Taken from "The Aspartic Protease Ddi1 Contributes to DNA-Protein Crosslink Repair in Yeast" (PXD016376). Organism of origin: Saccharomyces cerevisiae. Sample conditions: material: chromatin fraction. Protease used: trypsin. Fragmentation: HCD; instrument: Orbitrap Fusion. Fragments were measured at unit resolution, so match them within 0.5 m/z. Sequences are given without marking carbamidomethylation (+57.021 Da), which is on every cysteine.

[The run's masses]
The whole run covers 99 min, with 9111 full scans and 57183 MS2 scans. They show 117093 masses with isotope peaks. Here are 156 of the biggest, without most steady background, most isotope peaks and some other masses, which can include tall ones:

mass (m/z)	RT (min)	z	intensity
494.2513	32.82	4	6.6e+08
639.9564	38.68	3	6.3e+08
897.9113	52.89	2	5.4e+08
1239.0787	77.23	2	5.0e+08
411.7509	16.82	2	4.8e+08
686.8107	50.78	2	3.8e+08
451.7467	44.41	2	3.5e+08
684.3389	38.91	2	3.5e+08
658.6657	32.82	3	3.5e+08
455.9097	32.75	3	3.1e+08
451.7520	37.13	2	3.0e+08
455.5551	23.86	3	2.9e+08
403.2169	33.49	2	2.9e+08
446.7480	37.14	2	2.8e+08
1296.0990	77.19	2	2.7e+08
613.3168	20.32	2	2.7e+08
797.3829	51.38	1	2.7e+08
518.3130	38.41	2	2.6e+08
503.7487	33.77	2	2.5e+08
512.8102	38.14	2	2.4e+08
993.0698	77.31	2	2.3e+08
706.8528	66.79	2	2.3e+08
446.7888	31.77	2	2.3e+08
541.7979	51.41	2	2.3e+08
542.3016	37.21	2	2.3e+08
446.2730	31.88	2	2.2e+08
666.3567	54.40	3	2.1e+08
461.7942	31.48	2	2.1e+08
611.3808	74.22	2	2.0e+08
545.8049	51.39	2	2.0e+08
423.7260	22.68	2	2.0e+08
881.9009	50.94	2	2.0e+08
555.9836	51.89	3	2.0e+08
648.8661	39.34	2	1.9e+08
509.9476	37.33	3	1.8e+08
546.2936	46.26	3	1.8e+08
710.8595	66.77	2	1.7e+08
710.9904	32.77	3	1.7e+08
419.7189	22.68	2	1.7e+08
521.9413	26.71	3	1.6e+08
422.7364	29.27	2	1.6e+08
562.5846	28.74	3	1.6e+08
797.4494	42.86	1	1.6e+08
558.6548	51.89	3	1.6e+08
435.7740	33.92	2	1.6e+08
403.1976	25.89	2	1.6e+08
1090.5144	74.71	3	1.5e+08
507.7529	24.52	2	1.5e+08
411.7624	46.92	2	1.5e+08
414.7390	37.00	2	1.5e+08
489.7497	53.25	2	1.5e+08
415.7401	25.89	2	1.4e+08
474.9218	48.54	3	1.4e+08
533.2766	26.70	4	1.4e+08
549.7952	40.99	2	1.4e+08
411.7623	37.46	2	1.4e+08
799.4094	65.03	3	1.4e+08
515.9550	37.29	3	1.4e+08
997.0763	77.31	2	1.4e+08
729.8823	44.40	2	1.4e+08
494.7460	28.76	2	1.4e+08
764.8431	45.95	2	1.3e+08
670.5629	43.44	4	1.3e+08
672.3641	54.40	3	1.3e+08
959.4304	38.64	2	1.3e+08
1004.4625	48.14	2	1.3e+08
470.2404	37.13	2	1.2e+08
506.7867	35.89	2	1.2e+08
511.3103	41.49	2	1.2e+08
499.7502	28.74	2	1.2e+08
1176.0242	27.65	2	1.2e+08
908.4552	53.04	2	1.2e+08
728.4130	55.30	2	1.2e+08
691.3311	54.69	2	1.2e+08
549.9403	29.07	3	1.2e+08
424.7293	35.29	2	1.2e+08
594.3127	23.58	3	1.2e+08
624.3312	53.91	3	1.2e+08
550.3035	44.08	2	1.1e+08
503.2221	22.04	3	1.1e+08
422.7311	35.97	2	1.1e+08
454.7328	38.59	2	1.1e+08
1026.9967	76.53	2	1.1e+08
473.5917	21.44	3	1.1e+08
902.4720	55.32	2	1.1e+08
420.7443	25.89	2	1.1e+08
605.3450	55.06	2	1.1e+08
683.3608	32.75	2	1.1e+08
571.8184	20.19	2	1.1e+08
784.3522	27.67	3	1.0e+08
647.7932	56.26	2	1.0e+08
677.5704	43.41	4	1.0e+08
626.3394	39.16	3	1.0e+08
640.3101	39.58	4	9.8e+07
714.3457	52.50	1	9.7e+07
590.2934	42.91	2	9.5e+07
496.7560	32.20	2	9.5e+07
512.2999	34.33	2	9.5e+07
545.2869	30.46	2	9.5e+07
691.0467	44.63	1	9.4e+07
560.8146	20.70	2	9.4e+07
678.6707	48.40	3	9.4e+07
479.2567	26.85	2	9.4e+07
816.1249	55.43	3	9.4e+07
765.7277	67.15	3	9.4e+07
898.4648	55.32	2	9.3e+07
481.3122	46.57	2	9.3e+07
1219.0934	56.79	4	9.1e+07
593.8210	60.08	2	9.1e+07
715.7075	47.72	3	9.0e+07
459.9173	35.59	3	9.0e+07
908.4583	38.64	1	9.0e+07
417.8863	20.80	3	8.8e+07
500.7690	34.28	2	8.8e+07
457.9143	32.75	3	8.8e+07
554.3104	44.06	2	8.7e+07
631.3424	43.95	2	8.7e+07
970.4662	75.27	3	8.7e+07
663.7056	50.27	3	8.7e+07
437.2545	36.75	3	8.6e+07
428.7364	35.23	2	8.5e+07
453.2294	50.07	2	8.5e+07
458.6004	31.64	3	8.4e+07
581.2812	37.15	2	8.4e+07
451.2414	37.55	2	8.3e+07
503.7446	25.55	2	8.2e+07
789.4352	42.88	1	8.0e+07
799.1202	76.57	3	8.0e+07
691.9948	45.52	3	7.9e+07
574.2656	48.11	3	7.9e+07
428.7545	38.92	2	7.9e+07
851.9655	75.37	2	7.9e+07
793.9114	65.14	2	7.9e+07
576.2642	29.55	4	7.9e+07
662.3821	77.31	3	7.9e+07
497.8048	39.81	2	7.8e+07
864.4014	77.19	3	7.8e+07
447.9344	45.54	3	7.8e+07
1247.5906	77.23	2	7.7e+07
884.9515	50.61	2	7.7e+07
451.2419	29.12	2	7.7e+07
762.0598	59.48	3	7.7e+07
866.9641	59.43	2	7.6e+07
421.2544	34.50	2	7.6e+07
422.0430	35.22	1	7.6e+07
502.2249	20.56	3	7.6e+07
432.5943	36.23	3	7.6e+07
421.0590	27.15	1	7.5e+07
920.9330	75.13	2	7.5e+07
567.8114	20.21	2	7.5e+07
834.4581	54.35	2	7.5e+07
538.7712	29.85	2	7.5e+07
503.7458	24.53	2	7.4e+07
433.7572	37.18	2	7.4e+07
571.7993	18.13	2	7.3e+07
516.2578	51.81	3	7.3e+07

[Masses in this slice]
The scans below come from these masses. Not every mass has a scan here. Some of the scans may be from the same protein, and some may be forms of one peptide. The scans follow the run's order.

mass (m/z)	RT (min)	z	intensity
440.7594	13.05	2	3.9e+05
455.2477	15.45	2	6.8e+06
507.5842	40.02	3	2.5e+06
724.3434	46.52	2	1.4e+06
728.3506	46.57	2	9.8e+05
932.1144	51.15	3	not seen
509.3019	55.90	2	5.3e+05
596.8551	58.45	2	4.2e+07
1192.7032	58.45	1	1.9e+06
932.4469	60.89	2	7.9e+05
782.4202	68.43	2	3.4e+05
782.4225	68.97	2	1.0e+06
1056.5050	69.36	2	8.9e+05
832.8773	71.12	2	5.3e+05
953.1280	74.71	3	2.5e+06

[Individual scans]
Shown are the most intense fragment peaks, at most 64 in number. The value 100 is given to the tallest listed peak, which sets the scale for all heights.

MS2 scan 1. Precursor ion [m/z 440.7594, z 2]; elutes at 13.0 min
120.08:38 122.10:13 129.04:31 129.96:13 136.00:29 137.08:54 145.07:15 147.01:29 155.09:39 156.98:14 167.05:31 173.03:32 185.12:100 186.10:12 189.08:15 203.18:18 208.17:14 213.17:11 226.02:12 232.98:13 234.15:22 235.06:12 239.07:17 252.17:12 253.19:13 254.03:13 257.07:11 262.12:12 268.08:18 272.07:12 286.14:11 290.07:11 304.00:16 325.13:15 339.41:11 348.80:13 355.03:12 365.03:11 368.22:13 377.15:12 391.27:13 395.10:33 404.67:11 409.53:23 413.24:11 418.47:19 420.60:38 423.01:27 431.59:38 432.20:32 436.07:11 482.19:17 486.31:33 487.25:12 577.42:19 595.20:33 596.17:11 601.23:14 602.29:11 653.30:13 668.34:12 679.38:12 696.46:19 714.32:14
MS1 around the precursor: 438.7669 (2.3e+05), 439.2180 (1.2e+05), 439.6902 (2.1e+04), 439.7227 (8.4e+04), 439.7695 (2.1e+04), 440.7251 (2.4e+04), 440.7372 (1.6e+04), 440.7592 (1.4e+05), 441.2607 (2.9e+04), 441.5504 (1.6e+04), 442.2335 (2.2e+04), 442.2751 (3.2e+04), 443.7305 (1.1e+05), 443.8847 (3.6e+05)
Peaks accounted for: 167.05 is y1-H2O | 185.12 is y1 | 252.17 is a2 | 262.12 is b2-H2O | 286.14 is y2 | 377.15 is b3-H2O | 395.10 is b3 | 431.59 is parent-H2O(2+) | 482.19 is b4 | 486.31 is y4 | 487.25 is y4+i | 595.20 is b5 | 596.17 is b5+i | 601.23 is y5 | 679.38 is b6-NH3 | 696.46 is b6 | 714.32 is y6
Peptide candidates:
1) R[+10.0083]LDSITR[+10.0083], probability 99%
Protein: Metal resistance protein YCF1 (YCF1, P39109)

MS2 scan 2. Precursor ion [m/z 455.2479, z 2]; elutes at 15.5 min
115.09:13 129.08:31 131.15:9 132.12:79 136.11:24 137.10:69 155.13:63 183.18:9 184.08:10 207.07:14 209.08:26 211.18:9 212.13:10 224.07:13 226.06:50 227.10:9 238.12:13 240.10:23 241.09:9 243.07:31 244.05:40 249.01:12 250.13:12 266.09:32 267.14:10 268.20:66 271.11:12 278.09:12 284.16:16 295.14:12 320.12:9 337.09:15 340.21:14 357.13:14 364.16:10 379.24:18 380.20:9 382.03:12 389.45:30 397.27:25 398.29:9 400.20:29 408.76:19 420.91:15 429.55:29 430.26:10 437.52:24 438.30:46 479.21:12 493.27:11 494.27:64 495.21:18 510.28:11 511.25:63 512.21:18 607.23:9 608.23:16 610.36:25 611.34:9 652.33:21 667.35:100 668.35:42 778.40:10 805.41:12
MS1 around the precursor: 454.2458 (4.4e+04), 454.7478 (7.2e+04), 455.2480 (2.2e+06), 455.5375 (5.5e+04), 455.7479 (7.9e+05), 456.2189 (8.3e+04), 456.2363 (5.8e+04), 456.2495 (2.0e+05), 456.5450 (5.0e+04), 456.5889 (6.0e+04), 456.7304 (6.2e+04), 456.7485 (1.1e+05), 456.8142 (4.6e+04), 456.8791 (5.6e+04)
Peaks accounted for: 129.08 is y1-H2O | 226.06 is b2-NH3 | 243.07 is b2 | 340.21 is b3-NH3 | 357.13 is b3 | 494.27 is b4 | 495.21 is b4+i | 667.35 is y6 | 668.35 is y6+i
Peptide candidates:
1) NKNHPTAK, probability 55%
2) none of these, probability 45%
Protein: Protein PAL1 (PAL1, Q05518), if the peptide is right

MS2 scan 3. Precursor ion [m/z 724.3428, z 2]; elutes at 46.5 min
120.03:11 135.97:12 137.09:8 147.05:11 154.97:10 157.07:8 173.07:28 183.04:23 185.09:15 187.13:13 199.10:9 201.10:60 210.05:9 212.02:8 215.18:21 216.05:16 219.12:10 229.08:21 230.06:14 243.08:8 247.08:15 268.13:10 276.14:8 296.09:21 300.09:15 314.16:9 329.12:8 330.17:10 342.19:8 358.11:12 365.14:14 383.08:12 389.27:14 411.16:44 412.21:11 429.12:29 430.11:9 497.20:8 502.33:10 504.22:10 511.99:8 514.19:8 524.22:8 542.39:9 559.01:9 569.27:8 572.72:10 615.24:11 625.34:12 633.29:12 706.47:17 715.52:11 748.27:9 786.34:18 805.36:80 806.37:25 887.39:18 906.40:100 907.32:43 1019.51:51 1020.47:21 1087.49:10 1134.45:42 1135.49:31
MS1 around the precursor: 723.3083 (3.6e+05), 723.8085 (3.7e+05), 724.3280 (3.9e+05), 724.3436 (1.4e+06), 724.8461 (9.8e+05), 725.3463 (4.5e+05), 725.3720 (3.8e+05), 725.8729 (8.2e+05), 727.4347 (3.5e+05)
Peaks accounted for: 147.05 is y1 | 173.07 is a2 | 183.04 is b2-H2O | 201.10 is b2 | 276.14 is y2 | 296.09 is b3-H2O | 314.16 is b3 | 389.27 is y3 | 411.16 is b4-H2O | 412.21 is b4-H2O+i | 429.12 is b4 | 430.11 is b4+i | 504.22 is y4 | 514.19 is a5 | 524.22 is b5-H2O | 542.39 is b5 | 625.34 is b6-H2O | 633.29 is y5 | 715.52 is parent-H2O(2+) | 748.27 is y6 | 805.36 is y7 | 806.37 is y7+i | 906.40 is y8 | 907.32 is y8+i | 1019.51 is y9 | 1020.47 is y9+i | 1134.45 is y10 | 1135.49 is y10+i
Peptide candidates:
1) EALDLTGDEDLEK, probability 99%
Protein: 20S rRNA accumulation protein 4 (TSR4, P25040)

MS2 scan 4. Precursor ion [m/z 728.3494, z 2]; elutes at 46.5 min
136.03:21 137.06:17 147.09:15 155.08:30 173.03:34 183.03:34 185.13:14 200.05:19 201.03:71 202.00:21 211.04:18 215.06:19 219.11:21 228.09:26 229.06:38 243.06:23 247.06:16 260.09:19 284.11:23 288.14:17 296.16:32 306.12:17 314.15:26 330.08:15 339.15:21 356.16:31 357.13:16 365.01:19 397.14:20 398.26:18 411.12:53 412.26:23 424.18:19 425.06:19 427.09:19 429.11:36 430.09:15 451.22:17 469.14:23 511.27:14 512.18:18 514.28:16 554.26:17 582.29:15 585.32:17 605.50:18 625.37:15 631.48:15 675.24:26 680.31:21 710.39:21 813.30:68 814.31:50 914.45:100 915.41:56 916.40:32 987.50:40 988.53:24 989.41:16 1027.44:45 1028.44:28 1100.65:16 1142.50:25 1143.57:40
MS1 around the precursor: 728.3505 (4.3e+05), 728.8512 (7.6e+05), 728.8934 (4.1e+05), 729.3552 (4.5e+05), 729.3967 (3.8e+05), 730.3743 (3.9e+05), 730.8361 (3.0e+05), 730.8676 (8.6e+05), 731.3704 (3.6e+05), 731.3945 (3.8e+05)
Compared with scan 3, the neutral mass is about 8.01 Da heavier. The peaks in common include that scan's b2, b3 and b4. Moved by the same mass: scan 3's y1 to 155.08, y2 to 284.11, y3 to 397.14, y4 to 512.18, y7 to 813.30.
Peaks accounted for: 155.08 is y1 | 173.03 is a2 | 183.03 is b2-H2O | 201.03 is b2 | 284.11 is y2 | 296.16 is b3-H2O | 314.15 is b3 | 397.14 is y3 | 411.12 is b4-H2O | 429.11 is b4 | 430.09 is b4+i | 512.18 is y4 | 514.28 is a5 or y9(2+) | 813.30 is y7 | 914.45 is y8 | 915.41 is y8+i | 1027.44 is y9 | 1028.44 is y9+i | 1142.50 is y10
Peptide candidates:
1) EALDLTGDEDLEK[+8.0142], probability 99%
Protein: 20S rRNA accumulation protein 4 (TSR4, P25040)

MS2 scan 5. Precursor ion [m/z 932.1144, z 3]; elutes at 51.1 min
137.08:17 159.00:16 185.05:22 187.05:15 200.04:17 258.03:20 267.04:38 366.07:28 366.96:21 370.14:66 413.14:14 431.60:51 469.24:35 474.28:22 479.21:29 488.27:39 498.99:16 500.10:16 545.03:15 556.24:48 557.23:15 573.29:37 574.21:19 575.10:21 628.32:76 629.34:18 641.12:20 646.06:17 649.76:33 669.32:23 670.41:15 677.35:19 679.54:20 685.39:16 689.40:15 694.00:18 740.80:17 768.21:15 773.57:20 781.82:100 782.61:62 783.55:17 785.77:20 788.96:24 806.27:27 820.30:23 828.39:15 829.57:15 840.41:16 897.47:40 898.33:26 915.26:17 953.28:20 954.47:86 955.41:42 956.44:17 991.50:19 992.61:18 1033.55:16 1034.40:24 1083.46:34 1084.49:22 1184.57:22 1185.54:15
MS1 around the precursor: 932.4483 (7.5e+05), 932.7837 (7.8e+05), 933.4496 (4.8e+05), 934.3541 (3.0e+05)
Peaks accounted for: 185.05 is y1 | 267.04 is b2 | 366.07 is b3 | 370.14 is y3 | 469.24 is y4 | 479.21 is b4 | 556.24 is y5 | 557.23 is y5+i | 649.76 is y13(2+) or b12(2+) | 669.32 is y6 | 685.39 is b13(2+) | 806.27 is y16(2+) or b15(2+) | 840.41 is y8 | 897.47 is y9 | 954.47 is y10 | 955.41 is y10+i | 1083.46 is y11 | 1084.49 is y11+i | 1184.57 is y12 | 1185.54 is y12+i
Peptide candidates:
1) EHVLSMSNDGLDAQLTEGGGNLSVGQR[+10.0083], probability 99%
Protein: Metal resistance protein YCF1 (YCF1, P39109)

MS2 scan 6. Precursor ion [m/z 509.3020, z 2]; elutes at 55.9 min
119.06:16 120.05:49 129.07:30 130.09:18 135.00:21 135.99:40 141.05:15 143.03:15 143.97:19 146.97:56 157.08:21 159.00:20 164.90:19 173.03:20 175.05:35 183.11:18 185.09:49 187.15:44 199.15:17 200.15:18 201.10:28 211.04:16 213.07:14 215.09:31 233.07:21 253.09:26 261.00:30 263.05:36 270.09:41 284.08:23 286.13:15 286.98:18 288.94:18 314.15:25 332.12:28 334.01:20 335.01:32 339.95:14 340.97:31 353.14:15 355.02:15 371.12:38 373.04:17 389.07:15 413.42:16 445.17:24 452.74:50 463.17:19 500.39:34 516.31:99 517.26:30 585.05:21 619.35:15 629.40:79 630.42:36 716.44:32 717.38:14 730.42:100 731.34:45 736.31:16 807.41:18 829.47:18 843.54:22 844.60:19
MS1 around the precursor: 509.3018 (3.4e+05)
Peaks accounted for: 120.05 is imm. F | 146.97 is a2 | 157.08 is b2-H2O | 175.05 is b2 | 185.09 is y1 | 270.09 is b3-H2O | 314.15 is y2-H2O | 332.12 is y2 | 371.12 is b4-H2O | 445.17 is y3 | 500.39 is parent-H2O(2+) | 516.31 is y4 | 517.26 is y4+i | 629.40 is y5 | 630.42 is y5+i | 730.42 is y6 | 731.34 is y6+i | 843.54 is y7
Peptide candidates:
1) SSLTLALFR[+10.0083], probability 99%
Protein: Metal resistance protein YCF1 (YCF1, P39109)

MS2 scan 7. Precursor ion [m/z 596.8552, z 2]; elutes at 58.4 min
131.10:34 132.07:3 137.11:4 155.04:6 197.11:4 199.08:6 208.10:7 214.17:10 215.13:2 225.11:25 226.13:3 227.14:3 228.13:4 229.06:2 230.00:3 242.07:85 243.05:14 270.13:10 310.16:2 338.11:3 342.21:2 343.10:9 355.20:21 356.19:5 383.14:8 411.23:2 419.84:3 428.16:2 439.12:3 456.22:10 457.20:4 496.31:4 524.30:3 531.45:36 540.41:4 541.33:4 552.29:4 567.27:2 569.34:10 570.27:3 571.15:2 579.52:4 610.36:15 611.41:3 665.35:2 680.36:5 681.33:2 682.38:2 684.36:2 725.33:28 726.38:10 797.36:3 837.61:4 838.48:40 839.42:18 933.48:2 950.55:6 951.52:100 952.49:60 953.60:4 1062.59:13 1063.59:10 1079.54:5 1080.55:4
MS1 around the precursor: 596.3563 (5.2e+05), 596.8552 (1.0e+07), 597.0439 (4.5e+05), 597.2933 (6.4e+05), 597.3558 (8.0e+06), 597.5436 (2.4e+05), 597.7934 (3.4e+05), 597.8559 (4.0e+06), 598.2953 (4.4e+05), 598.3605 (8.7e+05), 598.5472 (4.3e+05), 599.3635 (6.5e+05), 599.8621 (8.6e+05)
Peaks accounted for: 137.11 is y1-H2O | 155.04 is y1 | 214.17 is a2 | 225.11 is b2-NH3 | 242.07 is b2 | 270.13 is y2 | 338.11 is b3-NH3 | 355.20 is b3 | 356.19 is b3+i | 383.14 is y3 | 419.84 is y7(2+) | 496.31 is y4 | 531.45 is y9-H2O(2+) | 540.41 is y9(2+) | 610.36 is y5 | 611.41 is y5+i | 680.36 is b6-NH3 | 681.33 is b6-NH3+i | 725.33 is y6 | 726.38 is y6+i | 838.48 is y7 | 839.42 is y7+i | 933.48 is y8-H2O | 951.52 is y8 | 952.49 is y8+i | 1062.59 is y9-NH3 | 1063.59 is y9-NH3+i | 1079.54 is y9 | 1080.55 is y9+i
Peptide candidates:
1) IQLIDNLLDK[+8.0142], probability 99%
Protein: Phosphoglycerate kinase (PGK1, P00560)

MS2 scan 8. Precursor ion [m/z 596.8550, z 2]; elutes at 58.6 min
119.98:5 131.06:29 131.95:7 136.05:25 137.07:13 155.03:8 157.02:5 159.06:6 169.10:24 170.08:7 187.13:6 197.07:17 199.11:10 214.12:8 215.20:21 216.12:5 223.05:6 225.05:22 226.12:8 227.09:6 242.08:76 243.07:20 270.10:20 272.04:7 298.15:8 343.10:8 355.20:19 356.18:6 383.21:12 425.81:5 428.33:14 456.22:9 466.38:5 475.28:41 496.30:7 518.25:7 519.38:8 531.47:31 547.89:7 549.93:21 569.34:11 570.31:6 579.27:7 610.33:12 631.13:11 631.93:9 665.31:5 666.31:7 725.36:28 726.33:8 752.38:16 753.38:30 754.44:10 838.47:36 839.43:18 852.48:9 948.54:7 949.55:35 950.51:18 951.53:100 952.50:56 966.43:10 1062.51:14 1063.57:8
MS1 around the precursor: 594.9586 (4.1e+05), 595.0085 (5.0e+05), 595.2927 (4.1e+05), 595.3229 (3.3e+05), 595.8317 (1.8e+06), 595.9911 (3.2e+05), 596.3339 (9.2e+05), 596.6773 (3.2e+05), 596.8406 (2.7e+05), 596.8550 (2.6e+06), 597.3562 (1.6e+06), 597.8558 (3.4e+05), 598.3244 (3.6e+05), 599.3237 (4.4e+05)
The same precursor as scan 7 and at about the same time. The peaks in common include scan 7's y1, y2, y3, y4, y5, y6, y7 and y8.
Peaks accounted for: 155.03 is y1 | 214.12 is a2 | 225.05 is b2-NH3 | 242.08 is b2 | 270.10 is y2 | 355.20 is b3 | 356.18 is b3+i | 383.21 is y3 | 496.30 is y4 | 531.47 is y9-H2O(2+) | 610.33 is y5 | 725.36 is y6 | 726.33 is y6+i | 838.47 is y7 | 839.43 is y7+i | 951.53 is y8 | 952.50 is y8+i | 1062.51 is y9-NH3 | 1063.57 is y9-NH3+i
Peptide candidates:
1) IQLIDNLLDK[+8.0142], probability 99%
Protein: Phosphoglycerate kinase (PGK1, P00560)

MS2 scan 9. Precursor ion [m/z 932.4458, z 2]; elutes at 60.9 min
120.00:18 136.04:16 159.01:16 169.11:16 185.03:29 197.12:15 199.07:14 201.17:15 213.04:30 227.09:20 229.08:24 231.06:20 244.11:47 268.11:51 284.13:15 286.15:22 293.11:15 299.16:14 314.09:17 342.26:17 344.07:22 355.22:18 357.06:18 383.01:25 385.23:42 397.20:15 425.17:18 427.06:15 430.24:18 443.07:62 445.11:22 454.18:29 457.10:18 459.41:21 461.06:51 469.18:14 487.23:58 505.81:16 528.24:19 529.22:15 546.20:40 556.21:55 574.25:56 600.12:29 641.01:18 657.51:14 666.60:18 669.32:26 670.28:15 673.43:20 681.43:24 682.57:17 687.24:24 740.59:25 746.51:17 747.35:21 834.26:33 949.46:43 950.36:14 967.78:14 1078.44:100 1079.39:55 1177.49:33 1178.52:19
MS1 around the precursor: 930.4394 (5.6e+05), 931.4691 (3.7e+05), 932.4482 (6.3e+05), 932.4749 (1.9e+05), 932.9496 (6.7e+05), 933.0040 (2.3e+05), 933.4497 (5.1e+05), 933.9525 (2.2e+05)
Peaks accounted for: 120.00 is imm. F | 213.04 is b2-H2O | 227.09 is y2-NH3 | 231.06 is b2 | 244.11 is y2 | 430.24 is y4 | 443.07 is b4-H2O | 461.06 is b4 | 469.18 is y5-H2O | 487.23 is y5 | 546.20 is a5 | 556.21 is b5-H2O | 574.25 is b5 | 600.12 is y6 | 669.32 is b6-H2O | 670.28 is b6-H2O+i | 687.24 is b6 | 747.35 is y7 | 834.26 is y8 | 949.46 is y9 | 950.36 is y9+i | 1078.44 is y10 | 1079.39 is y10+i | 1177.49 is y11 | 1178.52 is y11+i
Peptide candidates:
1) ETDDILVEDSFIGGEPK, probability 99%
Protein: 20S rRNA accumulation protein 4 (TSR4, P25040)

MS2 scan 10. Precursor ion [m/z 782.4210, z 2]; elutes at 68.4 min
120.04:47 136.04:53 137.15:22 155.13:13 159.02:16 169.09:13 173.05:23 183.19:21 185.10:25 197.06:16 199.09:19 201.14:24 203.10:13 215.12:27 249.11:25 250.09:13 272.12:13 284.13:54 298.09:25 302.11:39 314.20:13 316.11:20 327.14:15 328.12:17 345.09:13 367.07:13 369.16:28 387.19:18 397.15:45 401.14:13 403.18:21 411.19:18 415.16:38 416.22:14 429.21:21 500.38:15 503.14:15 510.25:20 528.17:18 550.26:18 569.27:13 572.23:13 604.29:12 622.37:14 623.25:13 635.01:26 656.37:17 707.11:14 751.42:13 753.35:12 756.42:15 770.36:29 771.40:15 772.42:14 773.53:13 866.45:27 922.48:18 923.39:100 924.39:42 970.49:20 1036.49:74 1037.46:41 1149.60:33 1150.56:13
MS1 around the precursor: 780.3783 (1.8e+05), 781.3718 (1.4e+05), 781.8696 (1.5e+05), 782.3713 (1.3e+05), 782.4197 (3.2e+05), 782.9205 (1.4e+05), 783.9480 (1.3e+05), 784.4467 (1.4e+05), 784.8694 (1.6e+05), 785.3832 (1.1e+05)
Peaks accounted for: 120.04 is imm. F | 155.13 is y1 | 197.06 is b2-H2O | 215.12 is b2 | 284.13 is b3-H2O or y2-H2O | 302.11 is y2 or b3 | 387.19 is a4 | 397.15 is b4-H2O | 403.18 is y3 | 415.16 is b4 | 416.22 is b4+i | 510.25 is b5-H2O | 528.17 is b5 | 550.26 is y4 | 604.29 is y5-NH3 | 866.45 is y8 | 923.39 is y9 | 924.39 is y9+i | 1036.49 is y10 | 1037.46 is y10+i | 1149.60 is y11 | 1150.56 is y11+i
Peptide candidates:
1) VDSIIIGGGMAFTFK[+8.0142], probability 98%
Protein: Phosphoglycerate kinase (PGK1, P00560)

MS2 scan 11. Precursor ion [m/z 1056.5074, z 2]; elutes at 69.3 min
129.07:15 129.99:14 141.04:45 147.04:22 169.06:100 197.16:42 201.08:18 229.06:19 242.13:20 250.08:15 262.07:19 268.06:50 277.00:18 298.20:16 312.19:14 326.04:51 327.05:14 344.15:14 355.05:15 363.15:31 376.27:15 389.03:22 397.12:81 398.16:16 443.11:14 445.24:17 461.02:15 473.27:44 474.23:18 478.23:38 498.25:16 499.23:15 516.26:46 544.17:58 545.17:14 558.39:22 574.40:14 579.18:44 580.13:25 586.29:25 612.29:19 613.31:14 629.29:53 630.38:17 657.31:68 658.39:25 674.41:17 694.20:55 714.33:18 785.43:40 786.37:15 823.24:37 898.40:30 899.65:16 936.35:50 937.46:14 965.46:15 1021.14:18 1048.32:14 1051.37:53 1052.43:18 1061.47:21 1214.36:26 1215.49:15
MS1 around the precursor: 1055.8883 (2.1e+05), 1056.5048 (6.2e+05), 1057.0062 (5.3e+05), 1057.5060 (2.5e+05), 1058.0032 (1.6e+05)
Peaks accounted for: 129.07 is y1-H2O | 141.04 is a2 | 147.04 is y1 | 169.06 is b2 | 250.08 is b3-H2O | 262.07 is y2 | 268.06 is b3 | 363.15 is y3 | 397.12 is b4 | 398.16 is b4+i | 461.02 is y4-NH3 | 478.23 is y4 | 516.26 is a5 | 544.17 is b5 | 545.17 is b5+i | 579.18 is y5 | 629.29 is a6 | 657.31 is b6 | 658.39 is b6+i | 694.20 is y6 | 785.43 is b7 | 786.37 is b7+i | 823.24 is y7 | 898.40 is b8 | 936.35 is y8 | 937.46 is y8+i | 1021.14 is y17(2+) | 1051.37 is y9 | 1052.43 is y9+i | 1061.47 is b9 | 1214.36 is y10 | 1215.49 is y10+i
Peptide candidates:
1) APVEFLQLYDLEDTDTDK, probability 99%
Protein: Ribosome biogenesis protein NSA1 (NSA1, P53136)

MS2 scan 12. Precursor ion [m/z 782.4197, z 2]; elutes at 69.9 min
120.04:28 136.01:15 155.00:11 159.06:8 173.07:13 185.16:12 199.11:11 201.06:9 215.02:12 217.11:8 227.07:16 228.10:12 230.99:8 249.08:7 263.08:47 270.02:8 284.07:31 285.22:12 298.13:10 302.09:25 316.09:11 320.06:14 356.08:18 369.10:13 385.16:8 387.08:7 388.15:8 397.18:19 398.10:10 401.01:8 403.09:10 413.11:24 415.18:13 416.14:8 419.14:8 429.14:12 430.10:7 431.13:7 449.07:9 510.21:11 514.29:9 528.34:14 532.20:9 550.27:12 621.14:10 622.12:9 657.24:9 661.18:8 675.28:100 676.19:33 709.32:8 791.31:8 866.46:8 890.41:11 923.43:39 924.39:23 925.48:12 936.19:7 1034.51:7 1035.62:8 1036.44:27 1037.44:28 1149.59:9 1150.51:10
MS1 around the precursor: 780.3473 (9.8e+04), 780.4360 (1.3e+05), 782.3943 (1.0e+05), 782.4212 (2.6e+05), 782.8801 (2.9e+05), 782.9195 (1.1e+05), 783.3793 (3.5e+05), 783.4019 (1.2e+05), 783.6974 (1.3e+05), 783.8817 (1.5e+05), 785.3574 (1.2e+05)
The same precursor as scan 10. The peaks in common include that scan's b5, y1, y3, y4, y8, y9, y10 and y11.
Peaks accounted for: 120.04 is imm. F | 155.00 is y1 | 215.02 is b2 | 284.07 is b3-H2O or y2-H2O | 302.09 is b3 or y2 | 385.16 is y3-H2O | 387.08 is a4 | 397.18 is b4-H2O | 403.09 is y3 | 415.18 is b4 | 510.21 is b5-H2O | 528.34 is b5 | 550.27 is y4 | 675.28 is y13(2+) | 791.31 is y7-H2O | 866.46 is y8 | 923.43 is y9 | 924.39 is y9+i | 1036.44 is y10 | 1149.59 is y11
Peptide candidates:
1) VDSIIIGGGMAFTFK[+8.0142], probability 99%
Protein: Phosphoglycerate kinase (PGK1, P00560)

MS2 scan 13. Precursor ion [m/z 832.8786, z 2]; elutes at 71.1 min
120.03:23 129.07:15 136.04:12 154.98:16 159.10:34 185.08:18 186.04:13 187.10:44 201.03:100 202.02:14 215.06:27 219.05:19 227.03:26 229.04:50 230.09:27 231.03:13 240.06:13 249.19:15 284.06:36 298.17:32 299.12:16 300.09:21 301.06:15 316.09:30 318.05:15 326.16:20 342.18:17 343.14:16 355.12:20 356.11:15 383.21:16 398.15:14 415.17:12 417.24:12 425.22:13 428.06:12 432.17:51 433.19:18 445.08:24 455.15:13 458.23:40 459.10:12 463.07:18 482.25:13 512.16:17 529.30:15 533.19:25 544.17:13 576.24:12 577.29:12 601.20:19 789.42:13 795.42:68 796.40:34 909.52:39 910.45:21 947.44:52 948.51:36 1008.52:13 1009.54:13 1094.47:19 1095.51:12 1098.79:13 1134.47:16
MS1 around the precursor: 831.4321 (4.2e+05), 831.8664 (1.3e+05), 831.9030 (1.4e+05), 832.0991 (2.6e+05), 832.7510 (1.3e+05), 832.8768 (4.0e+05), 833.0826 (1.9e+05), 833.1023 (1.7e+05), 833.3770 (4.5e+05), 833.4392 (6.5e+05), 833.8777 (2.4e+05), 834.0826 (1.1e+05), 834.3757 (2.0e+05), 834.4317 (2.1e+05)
Peaks accounted for: 120.03 is imm. F | 187.10 is a2 | 215.06 is b2 | 219.05 is y2 | 298.17 is b3-H2O | 300.09 is y3-H2O | 316.09 is b3 | 318.05 is y3 | 445.08 is b4-H2O | 463.07 is b4 | 544.17 is y5 | 576.24 is b5 | 601.20 is y6 | 947.44 is b8-H2O | 948.51 is b8-H2O+i
Peptide candidates:
1) DVTFLNDCVGPEVEA, probability 99%
Protein: Phosphoglycerate kinase (PGK1, P00560)

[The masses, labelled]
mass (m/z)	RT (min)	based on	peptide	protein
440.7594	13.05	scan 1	R[+10.0083]LDSITR[+10.0083]	YCF1
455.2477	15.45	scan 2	NKNHPTAK (uncertain)	PAL1, if the peptide is right
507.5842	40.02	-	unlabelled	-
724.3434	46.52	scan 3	EALDLTGDEDLEK	TSR4
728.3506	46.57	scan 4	EALDLTGDEDLEK[+8.0142]	TSR4
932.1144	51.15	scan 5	EHVLSMSNDGLDAQLTEGGGNLSVGQR[+10.0083]	YCF1
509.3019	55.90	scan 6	SSLTLALFR[+10.0083]	YCF1
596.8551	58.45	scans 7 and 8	IQLIDNLLDK[+8.0142]	PGK1
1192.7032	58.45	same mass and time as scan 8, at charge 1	IQLIDNLLDK[+8.0142]	PGK1
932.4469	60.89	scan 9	ETDDILVEDSFIGGEPK	TSR4
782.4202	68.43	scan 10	VDSIIIGGGMAFTFK[+8.0142]	PGK1
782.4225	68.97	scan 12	VDSIIIGGGMAFTFK[+8.0142]	PGK1
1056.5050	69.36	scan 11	APVEFLQLYDLEDTDTDK	NSA1
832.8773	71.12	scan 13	DVTFLNDCVGPEVEA	PGK1
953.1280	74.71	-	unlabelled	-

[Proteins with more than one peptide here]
- Scans 1, 5 and 6: 3 peptides of Metal resistance protein YCF1 (YCF1, P39109). These scans cover residues 1119-1125, 1313-1321 and 1389-1415 of its 1515 residues.
- Scans 3, 4 and 9: 2 peptides of 20S rRNA accumulation protein 4 (TSR4, P25040). These scans cover residues 35-51 and 265-277 of its 408 residues.
- Scans 7, 8, 10, 12 and 13: 3 peptides of Phosphoglycerate kinase (PGK1, P00560). These scans cover residues 91-105 and 219-243 of its 416 residues.